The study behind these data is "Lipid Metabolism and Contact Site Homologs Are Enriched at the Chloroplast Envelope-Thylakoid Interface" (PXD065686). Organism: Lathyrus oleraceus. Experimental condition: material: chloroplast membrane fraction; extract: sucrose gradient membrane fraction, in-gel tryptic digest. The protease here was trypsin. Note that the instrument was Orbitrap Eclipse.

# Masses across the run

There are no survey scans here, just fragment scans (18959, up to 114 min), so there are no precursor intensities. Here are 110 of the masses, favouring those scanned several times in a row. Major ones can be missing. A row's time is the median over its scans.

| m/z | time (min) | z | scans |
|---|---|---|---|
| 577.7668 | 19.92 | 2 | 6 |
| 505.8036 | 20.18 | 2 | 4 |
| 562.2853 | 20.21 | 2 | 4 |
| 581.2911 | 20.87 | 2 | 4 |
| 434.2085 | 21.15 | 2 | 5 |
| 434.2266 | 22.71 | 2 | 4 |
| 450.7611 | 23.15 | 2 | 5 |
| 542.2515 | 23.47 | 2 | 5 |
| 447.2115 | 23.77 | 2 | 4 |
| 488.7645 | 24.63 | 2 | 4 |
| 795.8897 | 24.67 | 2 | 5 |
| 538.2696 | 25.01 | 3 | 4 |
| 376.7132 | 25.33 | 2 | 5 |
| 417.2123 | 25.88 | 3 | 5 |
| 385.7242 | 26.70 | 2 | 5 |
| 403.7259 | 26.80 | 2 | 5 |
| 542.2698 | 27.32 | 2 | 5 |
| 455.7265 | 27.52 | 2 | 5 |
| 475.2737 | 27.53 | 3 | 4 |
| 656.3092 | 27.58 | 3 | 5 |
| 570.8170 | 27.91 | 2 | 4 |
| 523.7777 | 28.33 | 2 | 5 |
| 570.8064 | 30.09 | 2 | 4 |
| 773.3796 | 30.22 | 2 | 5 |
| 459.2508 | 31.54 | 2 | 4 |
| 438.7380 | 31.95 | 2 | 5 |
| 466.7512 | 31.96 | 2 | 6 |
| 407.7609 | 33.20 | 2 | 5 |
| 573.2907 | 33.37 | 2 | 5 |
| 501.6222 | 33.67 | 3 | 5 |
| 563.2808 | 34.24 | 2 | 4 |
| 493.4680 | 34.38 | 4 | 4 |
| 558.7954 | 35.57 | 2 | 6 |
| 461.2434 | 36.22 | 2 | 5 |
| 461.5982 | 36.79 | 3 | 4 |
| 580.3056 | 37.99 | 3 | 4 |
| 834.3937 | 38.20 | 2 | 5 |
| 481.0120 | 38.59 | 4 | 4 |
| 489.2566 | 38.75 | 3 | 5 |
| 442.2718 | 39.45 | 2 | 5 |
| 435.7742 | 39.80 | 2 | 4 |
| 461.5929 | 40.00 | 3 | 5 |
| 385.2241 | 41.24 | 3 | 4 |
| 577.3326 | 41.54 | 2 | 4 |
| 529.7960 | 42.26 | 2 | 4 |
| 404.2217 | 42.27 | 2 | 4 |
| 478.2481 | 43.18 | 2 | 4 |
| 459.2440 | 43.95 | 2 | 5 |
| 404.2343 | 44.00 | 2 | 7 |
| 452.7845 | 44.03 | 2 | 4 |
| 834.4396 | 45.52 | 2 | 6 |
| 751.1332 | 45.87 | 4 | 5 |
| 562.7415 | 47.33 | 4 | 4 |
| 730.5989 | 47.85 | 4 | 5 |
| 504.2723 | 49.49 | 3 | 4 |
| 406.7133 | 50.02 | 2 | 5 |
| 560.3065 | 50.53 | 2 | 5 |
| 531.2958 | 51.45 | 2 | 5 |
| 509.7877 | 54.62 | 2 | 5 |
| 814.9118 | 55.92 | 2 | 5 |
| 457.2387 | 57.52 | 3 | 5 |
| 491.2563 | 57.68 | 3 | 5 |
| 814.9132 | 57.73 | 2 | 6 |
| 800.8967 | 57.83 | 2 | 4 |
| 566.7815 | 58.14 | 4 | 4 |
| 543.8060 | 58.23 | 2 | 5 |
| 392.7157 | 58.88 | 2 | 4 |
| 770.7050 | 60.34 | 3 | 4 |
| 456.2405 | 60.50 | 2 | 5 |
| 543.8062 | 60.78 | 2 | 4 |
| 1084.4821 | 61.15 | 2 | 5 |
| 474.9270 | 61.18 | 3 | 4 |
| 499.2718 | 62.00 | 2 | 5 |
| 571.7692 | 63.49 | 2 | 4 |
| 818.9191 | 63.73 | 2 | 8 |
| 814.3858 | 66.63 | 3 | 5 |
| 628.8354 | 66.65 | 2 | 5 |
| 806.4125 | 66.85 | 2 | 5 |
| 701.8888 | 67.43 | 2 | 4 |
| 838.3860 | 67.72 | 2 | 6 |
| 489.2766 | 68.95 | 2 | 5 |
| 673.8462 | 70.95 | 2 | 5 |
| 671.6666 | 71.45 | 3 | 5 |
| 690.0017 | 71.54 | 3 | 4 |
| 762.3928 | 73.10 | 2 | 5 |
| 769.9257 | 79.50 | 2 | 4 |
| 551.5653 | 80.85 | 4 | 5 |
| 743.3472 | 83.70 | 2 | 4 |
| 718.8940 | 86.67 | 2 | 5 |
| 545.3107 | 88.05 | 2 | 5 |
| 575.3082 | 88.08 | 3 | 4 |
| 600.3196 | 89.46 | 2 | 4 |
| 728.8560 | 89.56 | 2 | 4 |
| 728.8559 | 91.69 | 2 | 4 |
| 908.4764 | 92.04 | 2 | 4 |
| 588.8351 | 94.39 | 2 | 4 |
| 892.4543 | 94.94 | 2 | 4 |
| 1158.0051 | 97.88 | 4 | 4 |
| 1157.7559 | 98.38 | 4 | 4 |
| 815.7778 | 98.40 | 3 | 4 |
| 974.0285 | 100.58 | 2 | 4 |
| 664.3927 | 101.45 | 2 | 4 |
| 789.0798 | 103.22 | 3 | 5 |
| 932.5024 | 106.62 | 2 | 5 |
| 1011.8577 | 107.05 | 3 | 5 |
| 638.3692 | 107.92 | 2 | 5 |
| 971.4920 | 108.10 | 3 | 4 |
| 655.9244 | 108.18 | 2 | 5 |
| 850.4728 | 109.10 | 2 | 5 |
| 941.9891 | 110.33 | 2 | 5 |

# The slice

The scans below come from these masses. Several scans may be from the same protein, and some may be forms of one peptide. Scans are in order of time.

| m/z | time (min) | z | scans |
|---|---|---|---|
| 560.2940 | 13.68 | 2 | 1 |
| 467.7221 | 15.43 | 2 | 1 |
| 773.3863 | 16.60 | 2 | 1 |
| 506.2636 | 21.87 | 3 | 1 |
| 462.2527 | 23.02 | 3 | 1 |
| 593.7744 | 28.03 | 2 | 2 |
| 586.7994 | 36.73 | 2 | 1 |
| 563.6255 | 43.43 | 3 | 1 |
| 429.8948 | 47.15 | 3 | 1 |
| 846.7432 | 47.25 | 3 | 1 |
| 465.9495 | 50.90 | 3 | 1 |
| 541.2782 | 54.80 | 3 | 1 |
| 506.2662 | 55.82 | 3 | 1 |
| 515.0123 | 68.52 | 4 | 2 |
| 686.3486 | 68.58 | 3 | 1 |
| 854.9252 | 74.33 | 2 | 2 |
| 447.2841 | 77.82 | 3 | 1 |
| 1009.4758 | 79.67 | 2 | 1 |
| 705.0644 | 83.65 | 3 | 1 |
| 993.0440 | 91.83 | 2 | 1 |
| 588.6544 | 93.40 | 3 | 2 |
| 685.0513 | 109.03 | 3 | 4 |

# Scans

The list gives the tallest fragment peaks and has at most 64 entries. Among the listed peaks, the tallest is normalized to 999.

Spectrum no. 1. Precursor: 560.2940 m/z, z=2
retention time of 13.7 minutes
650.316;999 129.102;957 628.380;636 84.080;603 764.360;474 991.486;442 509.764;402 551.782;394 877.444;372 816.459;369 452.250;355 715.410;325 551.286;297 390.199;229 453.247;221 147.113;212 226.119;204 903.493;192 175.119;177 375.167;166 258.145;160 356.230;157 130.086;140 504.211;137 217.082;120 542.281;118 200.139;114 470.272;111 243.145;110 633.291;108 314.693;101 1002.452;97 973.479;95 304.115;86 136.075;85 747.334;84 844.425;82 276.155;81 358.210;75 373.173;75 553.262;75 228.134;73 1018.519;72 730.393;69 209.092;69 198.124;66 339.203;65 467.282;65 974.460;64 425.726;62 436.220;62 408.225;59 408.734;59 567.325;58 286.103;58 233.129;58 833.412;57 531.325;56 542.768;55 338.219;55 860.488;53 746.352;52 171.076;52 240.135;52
Explained peaks: imm K-NH3 at 84.080 | y1-H2O at 129.102 | y1-NH3 at 130.086 | imm Y at 136.075 | y1 at 147.113 | int NI-CO at 200.139 | b2-NH3 at 226.119 | int NI at 228.134 | b2 at 243.145 | y2-H2O at 258.145 | y2 at 276.155 | b3-H2O at 338.219 | b3-NH3 at 339.203 | b3 at 356.230 | y3-NH3 at 373.173 | int NPY at 375.167 | y3 at 390.199 | b4-NH3 at 453.247 | b4 at 470.272 | int PYNE at 504.211 | prec-H2O++ at 551.286 | prec-NH3++ at 551.782 | y4 at 553.262 | b5 at 567.325 | y5-NH3 at 633.291 | y5 at 650.316 | b6 at 730.393 | y6-H2O at 746.352 | y6-NH3 at 747.334 | y6 at 764.360 | b7 at 844.425 | y7 at 877.444 | b8 at 973.479 | y8-NH3 at 974.460 | y8 at 991.486
Possible sequences:
1. KNINPYNEK (99%)

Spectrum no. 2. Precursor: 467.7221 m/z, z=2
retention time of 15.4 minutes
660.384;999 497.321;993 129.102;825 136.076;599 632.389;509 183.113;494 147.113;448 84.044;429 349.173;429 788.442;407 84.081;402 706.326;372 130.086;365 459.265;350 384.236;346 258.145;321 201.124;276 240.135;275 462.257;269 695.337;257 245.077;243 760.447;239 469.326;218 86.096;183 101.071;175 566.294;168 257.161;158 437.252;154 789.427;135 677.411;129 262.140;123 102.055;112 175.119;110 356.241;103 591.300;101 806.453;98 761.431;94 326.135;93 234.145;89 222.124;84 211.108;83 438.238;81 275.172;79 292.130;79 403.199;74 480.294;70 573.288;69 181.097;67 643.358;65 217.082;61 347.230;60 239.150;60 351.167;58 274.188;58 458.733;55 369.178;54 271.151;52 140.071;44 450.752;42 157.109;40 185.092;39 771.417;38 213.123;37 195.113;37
Explained peaks: imm E-H2O at 84.044 | imm K-NH3 at 84.081 | imm L/I at 86.096 | a1 at 102.055 | y1-H2O at 129.102 | y1-NH3 at 130.086 | y1 at 147.113 | a2 at 201.124 | b2-H2O at 211.108 | y2 at 262.140 | b3-H2O at 326.135 | y3 at 349.173 | y7++ at 403.199 | y4 at 462.257 | y5-H2O at 573.288 | y5 at 591.300 | y6 at 706.326
Possible sequences:
1. EVDEISDK (99%)
Another precursor seems to contribute: RNILYQK/2 at m/z 467.78, with b2 at 271.151 | y2 at 275.172 | b3 at 384.236 | y3 at 438.238 | b4 at 497.321 | b5 at 660.384 | b6 at 788.442

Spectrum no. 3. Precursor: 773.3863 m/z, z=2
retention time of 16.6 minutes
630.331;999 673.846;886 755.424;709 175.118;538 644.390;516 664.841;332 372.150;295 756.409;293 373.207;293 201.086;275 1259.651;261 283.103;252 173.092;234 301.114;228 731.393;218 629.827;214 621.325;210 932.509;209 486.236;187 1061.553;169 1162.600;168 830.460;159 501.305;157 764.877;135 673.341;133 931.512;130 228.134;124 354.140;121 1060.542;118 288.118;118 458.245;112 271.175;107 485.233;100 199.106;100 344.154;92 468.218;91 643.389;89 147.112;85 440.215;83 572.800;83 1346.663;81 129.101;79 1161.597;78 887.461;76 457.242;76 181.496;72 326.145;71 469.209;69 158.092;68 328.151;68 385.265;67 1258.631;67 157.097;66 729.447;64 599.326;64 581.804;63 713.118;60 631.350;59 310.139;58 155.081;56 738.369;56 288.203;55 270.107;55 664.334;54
Explained peaks: y1-H2O at 129.101 | y1 at 147.112 | a2 at 173.092 | b2 at 201.086 | b3-H2O at 270.107 | b3 at 288.118 | int PTE-H2O at 310.139 | int PTE at 328.151 | y3 at 373.207 | y4 at 501.305 | y11++ at 629.827 | y12-H2O++ at 664.334 | y12++ at 673.341 | y6 at 731.393 | prec-NH3++ at 764.877 | y7 at 830.460 | y8 at 931.512 | y9 at 1060.542 | y10 at 1161.597
Possible sequences:
1. AESPTETVTEKPEK (99%)

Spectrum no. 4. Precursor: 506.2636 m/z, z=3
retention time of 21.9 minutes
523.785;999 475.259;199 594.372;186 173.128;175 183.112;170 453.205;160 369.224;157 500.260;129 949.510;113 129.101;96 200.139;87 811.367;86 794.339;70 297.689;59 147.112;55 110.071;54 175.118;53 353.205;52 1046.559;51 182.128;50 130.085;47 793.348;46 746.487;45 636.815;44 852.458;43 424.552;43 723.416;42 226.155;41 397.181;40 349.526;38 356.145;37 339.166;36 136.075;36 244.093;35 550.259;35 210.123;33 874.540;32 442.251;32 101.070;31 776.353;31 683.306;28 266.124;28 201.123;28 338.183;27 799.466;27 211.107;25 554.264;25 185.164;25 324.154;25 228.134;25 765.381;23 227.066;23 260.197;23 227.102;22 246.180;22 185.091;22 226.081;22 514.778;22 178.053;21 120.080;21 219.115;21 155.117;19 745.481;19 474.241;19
Explained peaks: a1 at 101.070 | y1 at 175.118 | a2 at 200.139 | b2-H2O at 210.123 | b2-NH3 at 211.107 | int PK at 226.155 | int PE at 227.102 | b2 at 228.134 | int QD at 244.093 | y5++ at 297.689 | int PPE at 324.154 | b3-H2O at 338.183 | b3-NH3 at 339.166 | y6-H2O++ at 353.205 | int PEE at 356.145 | y3 at 369.224 | b4-H2O at 453.205 | y8++ at 475.259 | prec-H2O+++ at 500.260 | y9-H2O++ at 514.778 | y9++ at 523.785 | b5-H2O at 550.259 | y5 at 594.372 | y11-NH3++ at 636.815 | y6 at 723.416 | b7-H2O at 776.353 | y7 at 852.458 | y8 at 949.510 | y9 at 1046.559
Possible sequences:
1. QVQDPPEEPKPPR (99%)

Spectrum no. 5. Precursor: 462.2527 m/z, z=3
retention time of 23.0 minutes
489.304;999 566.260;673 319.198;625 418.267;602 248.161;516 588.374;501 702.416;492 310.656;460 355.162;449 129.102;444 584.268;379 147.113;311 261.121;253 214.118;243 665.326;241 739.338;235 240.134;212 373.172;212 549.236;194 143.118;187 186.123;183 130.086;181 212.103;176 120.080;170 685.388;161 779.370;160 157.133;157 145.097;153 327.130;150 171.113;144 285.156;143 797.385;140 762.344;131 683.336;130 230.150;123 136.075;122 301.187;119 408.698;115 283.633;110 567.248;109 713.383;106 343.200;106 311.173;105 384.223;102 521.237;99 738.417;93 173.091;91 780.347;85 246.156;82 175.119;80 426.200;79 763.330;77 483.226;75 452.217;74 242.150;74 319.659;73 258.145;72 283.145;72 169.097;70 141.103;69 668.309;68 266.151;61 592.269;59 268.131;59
Explained peaks: y1-H2O at 129.102 | y1-NH3 at 130.086 | int VA-CO at 143.118 | int AT-CO at 145.097 | y1 at 147.113 | int VA at 171.113 | int AT at 173.091 | int NV-CO at 186.123 | int PN at 212.103 | int NV at 214.118 | a2 at 230.150 | b2-H2O at 240.134 | int AVA at 242.150 | y2 at 248.161 | b2 at 258.145 | b5-H2O++ at 283.633 | int NVA at 285.156 | y3-H2O at 301.187 | int PNV at 311.173 | y3 at 319.198 | int DPN at 327.130 | y7-NH3++ at 343.200 | b3-H2O at 355.162 | b3 at 373.172 | int VNVA at 384.223 | y4 at 418.267 | int DPNV at 426.200 | b4-H2O at 452.217 | y5 at 489.304 | b5-H2O at 566.260 | b5 at 584.268 | y6 at 588.374 | b6-H2O at 665.326 | b6 at 683.336 | y7-NH3 at 685.388 | y7 at 702.416 | b7-H2O at 779.370 | b7-NH3 at 780.347 | b7 at 797.385
Possible sequences:
1. EKDPNVNVAVATK (99%)

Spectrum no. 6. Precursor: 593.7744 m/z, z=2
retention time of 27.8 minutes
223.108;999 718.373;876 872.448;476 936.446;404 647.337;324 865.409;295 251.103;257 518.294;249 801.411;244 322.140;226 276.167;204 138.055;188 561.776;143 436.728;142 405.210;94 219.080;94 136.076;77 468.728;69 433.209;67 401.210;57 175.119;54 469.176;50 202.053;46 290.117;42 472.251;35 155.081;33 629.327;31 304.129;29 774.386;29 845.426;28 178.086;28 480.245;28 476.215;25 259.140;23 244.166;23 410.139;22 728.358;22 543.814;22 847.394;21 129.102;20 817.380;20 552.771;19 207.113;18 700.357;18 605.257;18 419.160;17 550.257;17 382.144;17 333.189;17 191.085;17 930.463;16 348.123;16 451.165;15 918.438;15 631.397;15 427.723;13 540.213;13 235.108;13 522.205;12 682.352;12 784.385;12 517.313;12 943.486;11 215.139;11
Explained peaks: imm Y at 136.076 | y1 at 175.119 | int AM[Oxidation]-CO at 191.085 | int YA-CO at 207.113 | int AM[Oxidation] at 219.080 | a2 at 223.108 | int YA at 235.108 | b2 at 251.103 | y2-NH3 at 259.140 | y2 at 276.167 | int AM[Oxidation]A at 290.117 | b3-H2O at 304.129 | b3 at 322.140 | int M[Oxidation]AE at 348.123 | int YAM[Oxidation] at 382.144 | y7-CH4SO++ at 401.210 | y3 at 405.210 | int AM[Oxidation]AE at 419.160 | y7++ at 433.209 | y8-CH4SO++ at 436.728 | b4-H2O at 451.165 | y8++ at 468.728 | b4 at 469.176 | b5-CH4SO at 476.215 | y4 at 518.294 | b5-H2O at 522.205 | b5 at 540.213 | y9++ at 550.257 | prec-CH4SO++ at 561.776 | b6-CH4SO at 605.257 | y5-H2O at 629.327 | y5 at 647.337 | y6-H2O at 700.357 | y6 at 718.373 | y7-CH4SO at 801.411 | y7-H2O at 847.394 | y7 at 865.409 | y8-CH4SO at 872.448 | y8-H2O at 918.438 | y8 at 936.446
Possible sequences:
1. SYAM[Oxidation]AELETR (99%)

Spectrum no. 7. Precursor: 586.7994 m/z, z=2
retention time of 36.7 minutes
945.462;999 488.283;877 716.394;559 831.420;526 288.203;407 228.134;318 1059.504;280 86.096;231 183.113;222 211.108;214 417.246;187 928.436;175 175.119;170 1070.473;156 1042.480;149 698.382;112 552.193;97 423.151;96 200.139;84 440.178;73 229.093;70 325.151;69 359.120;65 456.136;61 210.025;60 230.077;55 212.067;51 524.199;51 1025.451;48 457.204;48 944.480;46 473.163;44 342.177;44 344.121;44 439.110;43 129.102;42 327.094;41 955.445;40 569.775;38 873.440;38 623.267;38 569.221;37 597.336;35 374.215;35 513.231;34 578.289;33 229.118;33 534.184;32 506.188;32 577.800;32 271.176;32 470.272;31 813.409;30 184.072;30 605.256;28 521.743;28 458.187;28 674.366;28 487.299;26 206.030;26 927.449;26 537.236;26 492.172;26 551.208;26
Explained peaks: imm L/I at 86.096 | y1 at 175.119 | a2 at 200.139 | b2-NH3 at 211.108 | b2 at 228.134 | int NN at 229.093 | int EV at 229.118 | int ND at 230.077 | y2-NH3 at 271.176 | y2 at 288.203 | b3-NH3 at 325.151 | b3 at 342.177 | int NND at 344.121 | int NDE at 359.120 | y3 at 417.246 | b4-NH3 at 440.178 | b4 at 457.204 | int NDEV at 458.187 | y4-H2O at 470.272 | int NNDE at 473.163 | y4 at 488.283 | y9-NH3++ at 521.743 | b5-NH3 at 569.221 | prec-NH3++ at 578.289 | y6-H2O at 698.382 | y6 at 716.394 | y7-H2O at 813.409 | y7 at 831.420 | y8-H2O at 927.449 | y8-NH3 at 928.436 | y8 at 945.462 | y9-NH3 at 1042.480 | y9 at 1059.504
Possible sequences:
1. LNNDEVAELR (99%)

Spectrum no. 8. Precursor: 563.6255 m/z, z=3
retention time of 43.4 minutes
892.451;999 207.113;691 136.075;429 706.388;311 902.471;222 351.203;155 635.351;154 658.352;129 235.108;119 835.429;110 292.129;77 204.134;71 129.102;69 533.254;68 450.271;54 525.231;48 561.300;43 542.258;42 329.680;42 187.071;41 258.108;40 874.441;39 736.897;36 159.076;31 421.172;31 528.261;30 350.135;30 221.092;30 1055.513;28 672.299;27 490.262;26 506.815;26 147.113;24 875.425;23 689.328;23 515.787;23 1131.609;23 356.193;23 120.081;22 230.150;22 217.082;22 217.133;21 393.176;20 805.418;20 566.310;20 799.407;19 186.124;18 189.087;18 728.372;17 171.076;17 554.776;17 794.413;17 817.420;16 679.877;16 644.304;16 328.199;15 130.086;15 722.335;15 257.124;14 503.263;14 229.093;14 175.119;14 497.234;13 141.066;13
Explained peaks: imm F at 120.081 | y1 at 175.119 | a2 at 189.087 | b2 at 217.082 | y6++ at 329.680 | y4 at 490.262 | y9++ at 515.787 | y5 at 561.300 | y10++ at 566.310 | y6 at 658.352 | y12++ at 679.877 | y13++ at 736.897 | y14++ at 794.413 | y7 at 805.418 | y8 at 902.471 | y10 at 1131.609
Possible sequences:
1. TDNNITKPFPAEVSR (90%)

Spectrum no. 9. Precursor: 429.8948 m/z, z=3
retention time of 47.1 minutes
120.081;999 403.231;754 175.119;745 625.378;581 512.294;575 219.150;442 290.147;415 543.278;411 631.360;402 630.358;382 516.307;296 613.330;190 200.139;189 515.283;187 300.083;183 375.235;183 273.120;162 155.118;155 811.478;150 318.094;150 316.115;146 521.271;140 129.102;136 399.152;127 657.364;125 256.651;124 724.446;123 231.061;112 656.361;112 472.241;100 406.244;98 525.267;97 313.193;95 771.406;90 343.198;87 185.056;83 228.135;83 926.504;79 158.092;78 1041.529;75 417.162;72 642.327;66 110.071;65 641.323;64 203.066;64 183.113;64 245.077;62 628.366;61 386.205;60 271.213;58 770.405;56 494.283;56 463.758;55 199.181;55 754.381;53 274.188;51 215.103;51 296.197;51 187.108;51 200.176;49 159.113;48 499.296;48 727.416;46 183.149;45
Explained peaks: imm H at 110.071 | imm F at 120.081 | y1-NH3 at 158.092 | int SV-CO at 159.113 | y1 at 175.119 | int DS-H2O at 185.056 | int SV at 187.108 | int DS at 203.066 | int VD at 215.103 | a2 at 219.150 | int DD at 231.061 | y4++ at 256.651 | y2 at 274.188 | int DDS-H2O at 300.083 | y5++ at 313.193 | int DDS at 318.094 | y3 at 375.235 | y7++ at 406.244 | int VDDS at 417.162 | y8++ at 463.758 | y4-H2O at 494.283 | y4 at 512.294 | y9++ at 521.271 | y5 at 625.378 | y6 at 724.446 | y7 at 811.478 | y8 at 926.504 | y9 at 1041.529
Possible sequences:
1. FVDDSVIHTVR (99%)
Another precursor seems to contribute: KVDEAINIIDR/3 at m/z 429.24, with y2 at 290.147 | b3 at 343.198 | y3 at 403.231 | b4 at 472.241 | b5 at 543.278 | y5 at 630.358 | b6 at 656.361 | b7 at 770.405

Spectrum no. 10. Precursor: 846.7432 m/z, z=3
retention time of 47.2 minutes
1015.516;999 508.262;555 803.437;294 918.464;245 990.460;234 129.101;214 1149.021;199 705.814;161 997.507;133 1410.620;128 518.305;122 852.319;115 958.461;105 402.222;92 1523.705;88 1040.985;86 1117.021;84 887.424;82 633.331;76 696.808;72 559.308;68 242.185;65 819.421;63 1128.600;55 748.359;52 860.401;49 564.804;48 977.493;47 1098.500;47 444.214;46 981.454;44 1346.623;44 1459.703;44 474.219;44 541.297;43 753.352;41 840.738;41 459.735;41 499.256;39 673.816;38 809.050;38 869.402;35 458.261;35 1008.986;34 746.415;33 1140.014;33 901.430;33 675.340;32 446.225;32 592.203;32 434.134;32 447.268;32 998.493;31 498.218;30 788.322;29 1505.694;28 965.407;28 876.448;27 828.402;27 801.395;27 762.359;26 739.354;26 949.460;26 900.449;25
Explained peaks: -
Possible sequences: no reliable match
Some peaks fit a peptide that may have been co-isolated: IKTDTPYGTGGGM[Oxidation]DLPNGLDASGRK/3 at m/z 846.41, with b2 at 242.185 | y4 at 447.268 | b4 at 458.261 | y5 at 518.305 | b5 at 559.308 | y6 at 633.331 | y7 at 746.415 | y8 at 803.437 | b7 at 819.421 | b8 at 876.448 | b9 at 977.493 | b14 at 1410.620 | b15 at 1523.705

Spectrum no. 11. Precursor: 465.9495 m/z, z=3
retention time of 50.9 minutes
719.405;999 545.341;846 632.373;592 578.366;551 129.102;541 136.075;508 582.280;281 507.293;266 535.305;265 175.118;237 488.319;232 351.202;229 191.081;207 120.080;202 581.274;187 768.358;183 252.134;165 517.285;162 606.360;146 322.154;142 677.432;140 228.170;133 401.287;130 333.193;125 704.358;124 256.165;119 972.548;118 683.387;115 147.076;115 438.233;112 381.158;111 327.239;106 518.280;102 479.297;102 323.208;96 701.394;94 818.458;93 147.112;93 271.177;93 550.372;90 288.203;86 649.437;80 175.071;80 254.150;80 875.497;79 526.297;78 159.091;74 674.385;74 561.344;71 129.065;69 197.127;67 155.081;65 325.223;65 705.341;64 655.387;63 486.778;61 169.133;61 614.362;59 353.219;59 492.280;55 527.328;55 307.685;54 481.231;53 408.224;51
Explained peaks: int SS-CO at 147.076 | int PG at 155.081 | int VP-CO at 169.133 | int SS at 175.071 | y1 at 175.118 | int VP at 197.127 | b2 at 228.170 | int PPG at 252.134 | int PGV at 254.150 | y2-NH3 at 271.177 | y2 at 288.203 | y6-H2O++ at 307.685 | int KVP at 325.223 | b3 at 327.239 | y7-H2O++ at 351.202 | y3 at 401.287 | int PPGVS at 438.233 | y10++ at 486.778 | y4 at 488.319 | y11-H2O++ at 526.297 | y5-H2O at 527.328 | y11++ at 535.305 | y5 at 545.341 | a6 at 550.372 | b6-NH3 at 561.344 | b6 at 578.366 | y6-H2O at 614.362 | y6 at 632.373 | a7 at 649.437 | b7 at 677.432 | y7-H2O at 701.394 | y7 at 719.405 | y9 at 875.497 | y10 at 972.548
Possible sequences:
1. VKVPPGVSSGSILR (99%)

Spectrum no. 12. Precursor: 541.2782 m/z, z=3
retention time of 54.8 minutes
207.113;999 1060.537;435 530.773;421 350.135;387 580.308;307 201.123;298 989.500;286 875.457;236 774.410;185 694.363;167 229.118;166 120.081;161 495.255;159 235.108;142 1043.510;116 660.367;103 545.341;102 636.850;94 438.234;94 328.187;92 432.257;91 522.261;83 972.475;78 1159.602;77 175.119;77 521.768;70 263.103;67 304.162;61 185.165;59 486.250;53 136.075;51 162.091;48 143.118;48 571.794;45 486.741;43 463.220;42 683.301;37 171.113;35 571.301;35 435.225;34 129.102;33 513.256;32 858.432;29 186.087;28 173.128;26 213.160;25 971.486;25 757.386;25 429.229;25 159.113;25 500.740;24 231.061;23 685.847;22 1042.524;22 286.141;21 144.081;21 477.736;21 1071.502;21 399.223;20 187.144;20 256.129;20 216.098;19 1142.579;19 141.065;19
Explained peaks: imm F at 120.081 | int VA-CO at 143.118 | int VA at 171.113 | y1 at 175.119 | int LV-CO at 185.165 | int AN at 186.087 | int DL-CO at 201.123 | a2 at 207.113 | int LV at 213.160 | int NT at 216.098 | int DL at 229.118 | b2 at 235.108 | int FD at 263.103 | y2 at 304.162 | int DLV at 328.187 | b3 at 350.135 | int DLVA at 399.223 | y7-H2O++ at 429.229 | y3 at 432.257 | a4 at 435.225 | y7++ at 438.234 | b4 at 463.220 | y8-H2O++ at 486.250 | y8-NH3++ at 486.741 | y8++ at 495.255 | y9-H2O++ at 521.768 | y9-NH3++ at 522.261 | y9++ at 530.773 | y4 at 545.341 | y10-H2O++ at 571.301 | y10-NH3++ at 571.794 | y10++ at 580.308 | y11++ at 636.850 | y5 at 660.367 | y12-NH3++ at 685.847 | y12++ at 694.363 | y6-NH3 at 757.386 | y6 at 774.410 | y7-NH3 at 858.432 | y7 at 875.457 | y8-H2O at 971.486 | y8-NH3 at 972.475 | y8 at 989.500 | y9-H2O at 1042.524 | y9-NH3 at 1043.510 | y9 at 1060.537 | y10-NH3 at 1142.579 | y10 at 1159.602
Possible sequences:
1. SFDLVANTNDIKER (99%)

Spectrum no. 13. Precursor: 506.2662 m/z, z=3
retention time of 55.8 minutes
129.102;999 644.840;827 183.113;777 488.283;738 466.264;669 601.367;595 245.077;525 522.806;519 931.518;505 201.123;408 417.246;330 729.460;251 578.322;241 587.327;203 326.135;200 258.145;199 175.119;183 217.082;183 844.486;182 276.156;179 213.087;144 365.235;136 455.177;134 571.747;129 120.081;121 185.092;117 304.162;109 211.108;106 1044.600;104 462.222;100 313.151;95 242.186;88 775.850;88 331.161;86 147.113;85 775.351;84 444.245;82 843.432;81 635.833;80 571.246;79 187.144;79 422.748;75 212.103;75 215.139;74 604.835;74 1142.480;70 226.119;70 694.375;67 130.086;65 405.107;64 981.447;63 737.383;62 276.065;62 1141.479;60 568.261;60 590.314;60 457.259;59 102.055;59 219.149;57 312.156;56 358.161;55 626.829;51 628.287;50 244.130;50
Compared with scan 2, the neutral mass is about 582.35 Da heavier. Moved by the same mass, divided by the ion's charge: scan 2's y1 to 729.460 (y6 here), y2 to 844.486 (y7 here), y3 to 931.518 (y8 here), y4 to 1044.600 (y9 here), y7++ to 694.375 (y12++ here).
Explained peaks: a1 at 102.055 | y1 at 175.119 | a2 at 201.123 | b2-H2O at 211.108 | int DE-CO at 217.082 | int KL at 242.186 | int DK at 244.130 | int DE at 245.077 | y2 at 304.162 | int SDK-H2O at 313.151 | b3-H2O at 326.135 | int SDK at 331.161 | int DEI at 358.161 | y6++ at 365.235 | y3 at 417.246 | y7++ at 422.748 | int ISDK at 444.245 | b4-H2O at 455.177 | y8-H2O++ at 457.259 | y8++ at 466.264 | y4 at 488.283 | y9++ at 522.806 | b5-H2O at 568.261 | y10-H2O++ at 578.322 | y10++ at 587.327 | y5 at 601.367 | y11-H2O++ at 635.833 | y11++ at 644.840 | y12++ at 694.375 | y6 at 729.460 | y7 at 844.486 | y8 at 931.518 | y9 at 1044.600
Possible sequences:
1. EVDEISDKLALER (99%)

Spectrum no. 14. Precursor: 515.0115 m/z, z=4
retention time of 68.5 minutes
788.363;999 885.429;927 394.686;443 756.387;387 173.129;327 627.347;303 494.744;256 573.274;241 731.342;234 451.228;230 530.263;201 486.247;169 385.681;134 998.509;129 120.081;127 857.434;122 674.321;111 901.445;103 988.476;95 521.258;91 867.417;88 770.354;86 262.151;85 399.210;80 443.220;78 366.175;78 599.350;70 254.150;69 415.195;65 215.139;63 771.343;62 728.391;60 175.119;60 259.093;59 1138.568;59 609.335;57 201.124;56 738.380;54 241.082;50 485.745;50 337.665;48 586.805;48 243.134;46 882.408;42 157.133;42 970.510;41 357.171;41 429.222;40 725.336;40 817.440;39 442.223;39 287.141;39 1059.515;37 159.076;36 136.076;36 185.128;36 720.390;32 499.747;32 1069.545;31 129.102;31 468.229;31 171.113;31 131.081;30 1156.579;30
Explained peaks: int AS-CO at 131.081 | int LA-CO at 157.133 | int AS at 159.076 | int LG at 171.113 | int SL-CO at 173.129 | y1 at 175.119 | int LA at 185.128 | int SL at 201.124 | int LE-CO at 215.139 | int EE-H2O at 241.082 | int LE at 243.134 | int EE at 259.093 | y2 at 262.151 | y5++ at 287.141 | y6++ at 337.665 | y7-H2O++ at 357.171 | y7++ at 366.175 | y8-H2O++ at 385.681 | y8++ at 394.686 | y3 at 399.210 | b3 at 415.195 | y9-H2O++ at 442.223 | b7++ at 443.220 | y9++ at 451.228 | y4-H2O at 468.229 | y10-H2O++ at 485.745 | y4 at 486.247 | y10++ at 494.744 | y11-H2O++ at 521.258 | y11++ at 530.263 | y5 at 573.274 | y12++ at 586.805 | a5 at 599.350 | b5-H2O at 609.335 | b5 at 627.347 | y6 at 674.321 | a6 at 728.391 | y7 at 731.342 | b6-H2O at 738.380 | b6 at 756.387 | y8-H2O at 770.354 | y8-NH3 at 771.343 | y8 at 788.363 | a7 at 857.434 | b7-H2O at 867.417 | b7 at 885.429 | y9 at 901.445 | y10 at 988.476 | b8 at 998.509 | y11 at 1059.515 | b9 at 1069.545 | b10-H2O at 1138.568 | b10 at 1156.579
Possible sequences:
1. EREVLEELASLGGTSSHSR (98%)

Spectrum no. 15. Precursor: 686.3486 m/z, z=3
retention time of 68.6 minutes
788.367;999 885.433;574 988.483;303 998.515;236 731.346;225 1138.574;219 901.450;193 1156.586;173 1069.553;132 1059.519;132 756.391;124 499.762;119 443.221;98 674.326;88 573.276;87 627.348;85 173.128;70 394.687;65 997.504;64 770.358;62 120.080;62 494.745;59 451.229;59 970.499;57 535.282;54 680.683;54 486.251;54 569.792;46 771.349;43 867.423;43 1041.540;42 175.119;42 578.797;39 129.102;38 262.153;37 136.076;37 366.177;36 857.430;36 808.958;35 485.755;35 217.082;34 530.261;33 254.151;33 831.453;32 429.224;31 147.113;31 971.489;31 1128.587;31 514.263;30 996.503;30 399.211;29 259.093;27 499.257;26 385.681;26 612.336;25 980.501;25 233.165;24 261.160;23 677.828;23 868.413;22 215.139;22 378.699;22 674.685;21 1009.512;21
The same neutral mass as scan 14, in a different charge state and at about the same time. The peaks in common include scan 14's y8, y8++, y9, y9++, y10, y10++, y11 and y11++.
Explained peaks: y1 at 175.119 | int EE at 259.093 | y2 at 262.153 | y7++ at 366.177 | b6++ at 378.699 | y8-H2O++ at 385.681 | y8++ at 394.687 | y3 at 399.211 | b7++ at 443.221 | y9++ at 451.229 | y10++ at 494.745 | b8++ at 499.762 | b4 at 514.263 | y11++ at 530.261 | b9++ at 535.282 | b10-H2O++ at 569.792 | y5 at 573.276 | b10++ at 578.797 | b5 at 627.348 | y6 at 674.326 | y7 at 731.346 | b6 at 756.391 | y8-H2O at 770.358 | y8 at 788.367 | b7-H2O at 867.423 | b7-NH3 at 868.413 | b7 at 885.433 | y9 at 901.450 | b8-H2O at 980.501 | y10 at 988.483 | b8 at 998.515 | y11 at 1059.519 | b9 at 1069.553 | a10 at 1128.587 | b10-H2O at 1138.574 | b10 at 1156.586
Possible sequences:
1. EREVLEELASLGGTSSHSR (98%)

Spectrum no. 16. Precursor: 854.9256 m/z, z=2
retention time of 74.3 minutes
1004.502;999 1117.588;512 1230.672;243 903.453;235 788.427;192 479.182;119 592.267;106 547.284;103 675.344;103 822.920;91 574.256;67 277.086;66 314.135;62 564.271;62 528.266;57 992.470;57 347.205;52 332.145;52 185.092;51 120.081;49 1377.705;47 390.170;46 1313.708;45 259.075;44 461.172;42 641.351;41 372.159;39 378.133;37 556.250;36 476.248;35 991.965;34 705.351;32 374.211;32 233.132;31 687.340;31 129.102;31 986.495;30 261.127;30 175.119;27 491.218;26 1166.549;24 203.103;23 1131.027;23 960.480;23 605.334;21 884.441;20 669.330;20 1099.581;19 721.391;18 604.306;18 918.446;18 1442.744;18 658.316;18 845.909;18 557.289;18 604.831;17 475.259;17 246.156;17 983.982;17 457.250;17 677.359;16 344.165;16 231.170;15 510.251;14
Explained peaks: y1 at 175.119 | b2-H2O at 185.092 | b2 at 203.103 | int M[Oxidation]L-CO at 233.132 | y2 at 246.156 | int EM[Oxidation]-H2O at 259.075 | int M[Oxidation]L at 261.127 | int EM[Oxidation] at 277.086 | b3-H2O at 314.135 | b3 at 332.145 | y3 at 347.205 | int EM[Oxidation]L-H2O at 372.159 | int M[Oxidation]LI at 374.211 | int TEM[Oxidation] at 378.133 | int EM[Oxidation]L at 390.170 | b4-H2O at 461.172 | int M[Oxidation]LIT at 475.259 | y4 at 476.248 | b4 at 479.182 | int TEM[Oxidation]L at 491.218 | b5-CH4SO at 528.266 | y5 at 547.284 | a5 at 564.271 | b5-H2O at 574.256 | b5 at 592.267 | b6-CH4SO at 641.351 | y6-NH3 at 658.316 | y6 at 675.344 | a6 at 677.359 | b6-H2O at 687.340 | b6 at 705.351 | y7 at 788.427 | y8 at 903.453 | y9-H2O at 986.495 | y9 at 1004.502 | y10-H2O at 1099.581 | y10 at 1117.588 | y11 at 1230.672 | y12-CH4SO at 1313.708 | y12 at 1377.705 | y13-CH4SO at 1442.744
Possible sequences:
1. TTEM[Oxidation]LITDLQAETAR (99%)

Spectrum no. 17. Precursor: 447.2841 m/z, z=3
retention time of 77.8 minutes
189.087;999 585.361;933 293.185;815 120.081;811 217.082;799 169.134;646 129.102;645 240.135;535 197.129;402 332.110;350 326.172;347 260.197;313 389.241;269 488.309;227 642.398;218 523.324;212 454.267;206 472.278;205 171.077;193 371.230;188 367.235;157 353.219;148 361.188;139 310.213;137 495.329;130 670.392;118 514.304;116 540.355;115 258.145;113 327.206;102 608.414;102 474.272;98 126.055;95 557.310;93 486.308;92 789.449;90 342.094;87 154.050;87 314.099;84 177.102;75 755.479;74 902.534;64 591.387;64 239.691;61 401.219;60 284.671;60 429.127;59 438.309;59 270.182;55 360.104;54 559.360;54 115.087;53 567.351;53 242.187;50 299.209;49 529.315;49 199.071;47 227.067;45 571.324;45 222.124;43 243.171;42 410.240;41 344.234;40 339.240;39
Explained peaks: imm F at 120.081 | b2 at 242.187 | y2-NH3 at 243.171 | y2 at 260.197 | int VIG at 270.182 | y5-NH3++ at 284.671 | y5++ at 293.185 | int PVI at 310.213 | int PVE at 326.172 | b3 at 339.240 | int PVIG at 367.235 | y3-H2O at 371.230 | y3 at 389.241 | int GFPV at 401.219 | b4 at 438.309 | int PVEK at 454.267 | y4 at 488.309 | int PVIGF at 514.304 | y5-H2O at 567.351 | y5 at 585.361 | b6-NH3 at 591.387 | b6 at 608.414 | b7 at 755.479 | y7 at 789.449 | y8 at 902.534
Possible sequences:
1. IKPVIGFPVEKL (99%)

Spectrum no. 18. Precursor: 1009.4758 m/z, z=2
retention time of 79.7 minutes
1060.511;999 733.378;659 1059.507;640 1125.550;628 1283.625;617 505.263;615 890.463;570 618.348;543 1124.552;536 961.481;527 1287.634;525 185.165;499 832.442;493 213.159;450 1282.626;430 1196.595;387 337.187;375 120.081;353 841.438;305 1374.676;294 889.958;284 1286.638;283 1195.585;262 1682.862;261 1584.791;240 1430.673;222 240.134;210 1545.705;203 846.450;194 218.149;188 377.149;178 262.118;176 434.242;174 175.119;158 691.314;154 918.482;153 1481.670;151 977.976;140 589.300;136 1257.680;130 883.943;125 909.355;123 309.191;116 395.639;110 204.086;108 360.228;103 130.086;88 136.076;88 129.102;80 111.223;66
Explained peaks: imm F at 120.081 | y1-H2O at 129.102 | y1-NH3 at 130.086 | imm Y at 136.076 | a2 at 185.165 | b2 at 213.159 | y2 at 218.149 | b3 at 360.228 | int FND at 377.149 | y5 at 505.263 | b5 at 589.300 | y6 at 618.348 | y7 at 733.378 | y8 at 832.442 | y9 at 961.481 | y10 at 1124.552 | y10 M+1 at 1125.550 | y11 at 1195.585 | y11 M+1 at 1196.595 | y12 at 1282.626 | y12 M+1 at 1283.625
Possible sequences:
1. VLFNDM[Oxidation]SAYEVDLGTEAK (99%)

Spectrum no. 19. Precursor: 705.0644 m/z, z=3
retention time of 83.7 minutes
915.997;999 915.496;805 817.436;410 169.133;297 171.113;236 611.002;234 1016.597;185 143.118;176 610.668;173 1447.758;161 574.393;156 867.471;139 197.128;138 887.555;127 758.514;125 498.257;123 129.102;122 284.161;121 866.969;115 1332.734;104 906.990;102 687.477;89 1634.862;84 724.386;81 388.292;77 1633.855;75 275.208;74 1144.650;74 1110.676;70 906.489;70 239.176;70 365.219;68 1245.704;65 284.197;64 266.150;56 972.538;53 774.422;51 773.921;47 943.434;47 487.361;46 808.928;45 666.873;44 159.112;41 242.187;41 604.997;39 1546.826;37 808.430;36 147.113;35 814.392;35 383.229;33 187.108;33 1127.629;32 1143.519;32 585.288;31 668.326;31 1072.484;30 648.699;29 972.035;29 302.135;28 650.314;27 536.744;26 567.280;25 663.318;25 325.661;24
Explained peaks: y1-H2O at 129.102 | a2 at 143.118 | y1 at 147.113 | int VS-CO at 159.112 | int PV-CO at 169.133 | b2 at 171.113 | int VS at 187.108 | int PV at 197.128 | int LK at 242.187 | int PVS-H2O at 266.150 | y2 at 275.208 | int PVS at 284.161 | b3 at 284.197 | int SVD at 302.135 | int PVSV at 383.229 | y3 at 388.292 | y4 at 487.361 | int PVSVD at 498.257 | y5 at 574.393 | int PVSVDS at 585.288 | y17+++ at 610.668 | y17+++ M+1 at 611.002 | y12++ at 666.873 | y6 at 687.477 | y13++ at 724.386 | y7 at 758.514 | y14++ at 773.921 | y14++ M+1 at 774.422 | y15-H2O++ at 808.430 | y15-NH3++ at 808.928 | y15++ at 817.436 | y16++ at 866.969 | y16++ M+1 at 867.471 | y8 at 887.555 | y17-H2O++ at 906.489 | y17-NH3++ at 906.990 | y17++ at 915.496 | y17++ M+1 at 915.997 | y18++ at 972.035 | y18++ M+1 at 972.538 | y9 at 1016.597 | y10-NH3 at 1127.629 | y10 at 1144.650 | y11 at 1245.704 | y12 at 1332.734 | y13 at 1447.758 | y14 at 1546.826 | y15 at 1633.855 | y15 M+1 at 1634.862
Possible sequences:
1. VAIPVSVDSTQEEALSVLKK (99%)

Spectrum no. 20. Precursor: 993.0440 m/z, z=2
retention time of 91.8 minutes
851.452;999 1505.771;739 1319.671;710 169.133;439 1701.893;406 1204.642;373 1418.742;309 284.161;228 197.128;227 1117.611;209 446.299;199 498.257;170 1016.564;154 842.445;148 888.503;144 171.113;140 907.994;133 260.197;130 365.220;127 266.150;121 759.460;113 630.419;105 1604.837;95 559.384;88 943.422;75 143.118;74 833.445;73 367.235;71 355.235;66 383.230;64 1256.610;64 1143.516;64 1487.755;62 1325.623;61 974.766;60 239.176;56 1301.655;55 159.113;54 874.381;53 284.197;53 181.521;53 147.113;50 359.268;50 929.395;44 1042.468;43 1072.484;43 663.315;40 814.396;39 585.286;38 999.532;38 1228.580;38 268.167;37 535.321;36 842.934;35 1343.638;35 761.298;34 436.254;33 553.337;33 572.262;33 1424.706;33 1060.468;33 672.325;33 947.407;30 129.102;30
Relative to scan 19, this peptide measures about 128.10 Da lighter. Shared peaks include that scan's b2, b3 and y1. Moved by the same mass: that scan's y3 to 260.197 (y2 here), y4 to 359.268 (y3 here), y5 to 446.299 (y4 here), y6 to 559.384 (y5 here), y7 to 630.419 (y6 here).
Explained peaks: y1-H2O at 129.102 | a2 at 143.118 | y1 at 147.113 | int PV-CO at 169.133 | b2 at 171.113 | int PV at 197.128 | y2 at 260.197 | int PVS-H2O at 266.150 | int PVS at 284.161 | b3 at 284.197 | y3 at 359.268 | int PVSV at 383.230 | y4 at 446.299 | int PVSVD at 498.257 | y5 at 559.384 | int PVSVDS at 585.286 | y6 at 630.419 | y7 at 759.460 | y16-H2O++ at 842.445 | y16-NH3++ at 842.934 | y16++ at 851.452 | y8 at 888.503 | y17++ at 907.994 | y9-NH3 at 999.532 | y9 at 1016.564 | y10 at 1117.611 | y11 at 1204.642 | y12-H2O at 1301.655 | y12 at 1319.671 | y13 at 1418.742 | y14-H2O at 1487.755 | y14 at 1505.771 | y15 at 1604.837 | y16 at 1701.893
Possible sequences:
1. VAIPVSVDSTQEEALSVLK (99%)

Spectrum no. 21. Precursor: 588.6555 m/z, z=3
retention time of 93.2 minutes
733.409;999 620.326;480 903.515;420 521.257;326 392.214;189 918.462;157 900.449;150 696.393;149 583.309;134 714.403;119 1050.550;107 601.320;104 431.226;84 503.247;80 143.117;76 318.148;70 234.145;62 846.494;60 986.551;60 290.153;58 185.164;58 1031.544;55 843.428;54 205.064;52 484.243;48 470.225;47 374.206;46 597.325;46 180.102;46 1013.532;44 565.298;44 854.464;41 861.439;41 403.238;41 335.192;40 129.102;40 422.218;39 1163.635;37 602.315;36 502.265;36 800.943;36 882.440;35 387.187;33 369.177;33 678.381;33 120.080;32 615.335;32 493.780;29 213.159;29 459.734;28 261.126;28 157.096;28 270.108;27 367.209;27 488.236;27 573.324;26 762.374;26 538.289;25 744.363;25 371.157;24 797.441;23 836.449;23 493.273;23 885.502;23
Explained peaks: a2 at 129.102 | b2 at 157.096 | int LV-CO at 185.164 | int M[Oxidation]G at 205.064 | int LV at 213.159 | y2 at 234.145 | int LM[Oxidation] at 261.126 | int LM[Oxidation]G at 318.148 | y3 at 335.192 | y7++ at 367.209 | b4-H2O at 369.177 | y4-H2O at 374.206 | b4 at 387.187 | y4 at 392.214 | b5-H2O at 470.225 | b5 at 488.236 | y5-H2O at 503.247 | y5 at 521.257 | a6 at 573.324 | b6-H2O at 583.309 | b6 at 601.320 | y6-H2O at 602.315 | y6 at 620.326 | b7-H2O at 696.393 | b7 at 714.403 | y7 at 733.409 | b8-CH4SO at 797.441 | b8-H2O at 843.428 | y8 at 846.494 | b9-CH4SO at 854.464 | b8 at 861.439 | y9-H2O at 885.502 | b9-H2O at 900.449 | y9 at 903.515 | b9 at 918.462 | y10-CH4SO at 986.551 | b10-H2O at 1013.532 | b10 at 1031.544 | y10 at 1050.550 | y11 at 1163.635
Possible sequences:
1. VGTETLLM[Oxidation]GILVEGTSK (99%)

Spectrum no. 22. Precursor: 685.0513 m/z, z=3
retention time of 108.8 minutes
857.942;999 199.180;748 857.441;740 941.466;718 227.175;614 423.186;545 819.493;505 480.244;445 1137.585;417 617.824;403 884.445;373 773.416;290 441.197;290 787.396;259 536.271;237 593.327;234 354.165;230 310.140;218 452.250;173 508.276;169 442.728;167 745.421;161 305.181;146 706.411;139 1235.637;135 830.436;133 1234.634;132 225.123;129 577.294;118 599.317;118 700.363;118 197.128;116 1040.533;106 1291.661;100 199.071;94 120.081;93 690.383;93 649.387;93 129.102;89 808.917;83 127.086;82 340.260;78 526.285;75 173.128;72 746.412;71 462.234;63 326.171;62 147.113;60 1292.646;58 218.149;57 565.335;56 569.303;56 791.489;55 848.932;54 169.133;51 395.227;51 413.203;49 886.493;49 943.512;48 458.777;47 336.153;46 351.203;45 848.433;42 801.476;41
Explained peaks: imm F at 120.081 | y1-H2O at 129.102 | y1 at 147.113 | int PV-CO at 169.133 | int PV at 197.128 | a2 at 199.180 | y2 at 218.149 | b2 at 227.175 | y3 at 305.181 | int PPD at 310.140 | int PDL at 326.171 | int STF at 336.153 | b3 at 340.260 | int GPPV at 351.203 | y8++ at 442.728 | y4 at 452.250 | y9-H2O++ at 462.234 | int PPDLG at 480.244 | y11++ at 569.303 | int PPDLGP at 577.294 | y5 at 599.317 | y12++ at 617.824 | b6 at 649.387 | y6 at 700.363 | y7 at 787.396 | b8-H2O at 801.476 | y16++ at 808.917 | b8 at 819.493 | y17-H2O++ at 848.433 | y17-NH3++ at 848.932 | y17++ at 857.441 | y17++ M+1 at 857.942 | y8 at 884.445 | y9 at 941.466 | y10 at 1040.533 | y11 at 1137.585 | y12 at 1234.634 | y12 M+1 at 1235.637 | y13 at 1291.661
Possible sequences:
1. IIIPPDLGPPVGPSTFFSAK (99%)

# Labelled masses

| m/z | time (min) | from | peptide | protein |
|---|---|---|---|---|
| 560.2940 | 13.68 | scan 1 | KNINPYNEK | peptidylprolyl isomerase (A0A9D4XLM0) |
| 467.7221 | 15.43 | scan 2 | EVDEISDK | SLH domain-containing protein (A0A9D4YFH8) |
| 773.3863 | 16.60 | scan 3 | AESPTETVTEKPEK | DnaJ homologue (P92424) |
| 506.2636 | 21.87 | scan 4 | QVQDPPEEPKPPR | rRNA methyltransferase YlbH (A0A9D5BGG0) |
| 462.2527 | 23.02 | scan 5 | EKDPNVNVAVATK | NADP-dependent oxidoreductase domain-containing protein (A0A9D4X078) |
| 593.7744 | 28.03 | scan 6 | SYAM[Oxidation]AELETR | Clp R domain-containing protein (A0A9D5BJT6) |
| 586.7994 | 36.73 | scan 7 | LNNDEVAELR | NADP-dependent oxidoreductase domain-containing protein (A0A9D4X078) |
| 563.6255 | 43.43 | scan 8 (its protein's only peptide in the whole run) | TDNNITKPFPAEVSR | DUF2470 domain-containing protein (A0A9D4ZZY9) (rests on one peptide) |
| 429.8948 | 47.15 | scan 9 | FVDDSVIHTVR | rRNA methyltransferase YlbH (A0A9D5BGG0) |
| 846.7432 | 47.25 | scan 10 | no label | - |
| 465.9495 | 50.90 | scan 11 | VKVPPGVSSGSILR | DnaJ homologue (P92424) |
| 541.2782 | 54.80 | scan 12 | SFDLVANTNDIKER | DUF220 domain-containing protein (A0A9D4XIY8) |
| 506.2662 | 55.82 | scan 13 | EVDEISDKLALER | SLH domain-containing protein (A0A9D4YFH8) |
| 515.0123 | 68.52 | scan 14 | EREVLEELASLGGTSSHSR | DnaJ homologue (P92424) |
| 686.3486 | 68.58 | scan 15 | EREVLEELASLGGTSSHSR | DnaJ homologue (P92424) |
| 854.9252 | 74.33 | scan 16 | TTEM[Oxidation]LITDLQAETAR | DUF220 domain-containing protein (A0A9D4XIY8) |
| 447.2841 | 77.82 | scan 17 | IKPVIGFPVEKL | NADP-dependent oxidoreductase domain-containing protein (A0A9D4X078) |
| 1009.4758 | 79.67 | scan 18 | VLFNDM[Oxidation]SAYEVDLGTEAK | Uncharacterized protein (A0A9D4XQH6) |
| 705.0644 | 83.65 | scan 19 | VAIPVSVDSTQEEALSVLKK | SLH domain-containing protein (A0A9D4YFH8) |
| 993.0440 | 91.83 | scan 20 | VAIPVSVDSTQEEALSVLK | SLH domain-containing protein (A0A9D4YFH8) |
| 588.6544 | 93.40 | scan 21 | VGTETLLM[Oxidation]GILVEGTSK | Clp R domain-containing protein (A0A9D5BJT6) |
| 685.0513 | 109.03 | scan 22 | IIIPPDLGPPVGPSTFFSAK | peptidylprolyl isomerase (A0A9D4XLM0) |

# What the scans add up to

- Scans 1 and 22: 2 peptides of peptidylprolyl isomerase (KIW84_046351, A0A9D4XLM0). These scans cover residues 83-91 and 206-225 of its 254 residues.
- Scans 2, 13, 19 and 20: 4 peptides of SLH domain-containing protein (KIW84_022914, A0A9D4YFH8). These scans cover residues 139-158 and 443-455 of its 527 residues.
- Scans 3, 11, 14 and 15: 3 peptides of DnaJ homologue (P92424). These scans cover residues 292-305, 416-434 and 454-467 of its 498 residues.
- Scans 4 and 9: 2 peptides of rRNA methyltransferase YlbH (KIW84_011972, A0A9D5BGG0). These scans cover residues 174-186 and 287-297 of its 399 residues.
- Scans 5, 7 and 17: 3 peptides of NADP-dependent oxidoreductase domain-containing protein (KIW84_055380, A0A9D4X078). These scans cover residues 148-160, 367-376 and 382-393 of its 393 residues.
- Scans 6 and 21: 2 peptides of Clp R domain-containing protein (KIW84_013161, A0A9D5BJT6). These scans cover residues 104-113 and 120-136 of its 249 residues.
- Scans 12 and 16: 2 peptides of DUF220 domain-containing protein (KIW84_043673, A0A9D4XIY8). These scans cover residues 271-285 and 306-319 of its 337 residues.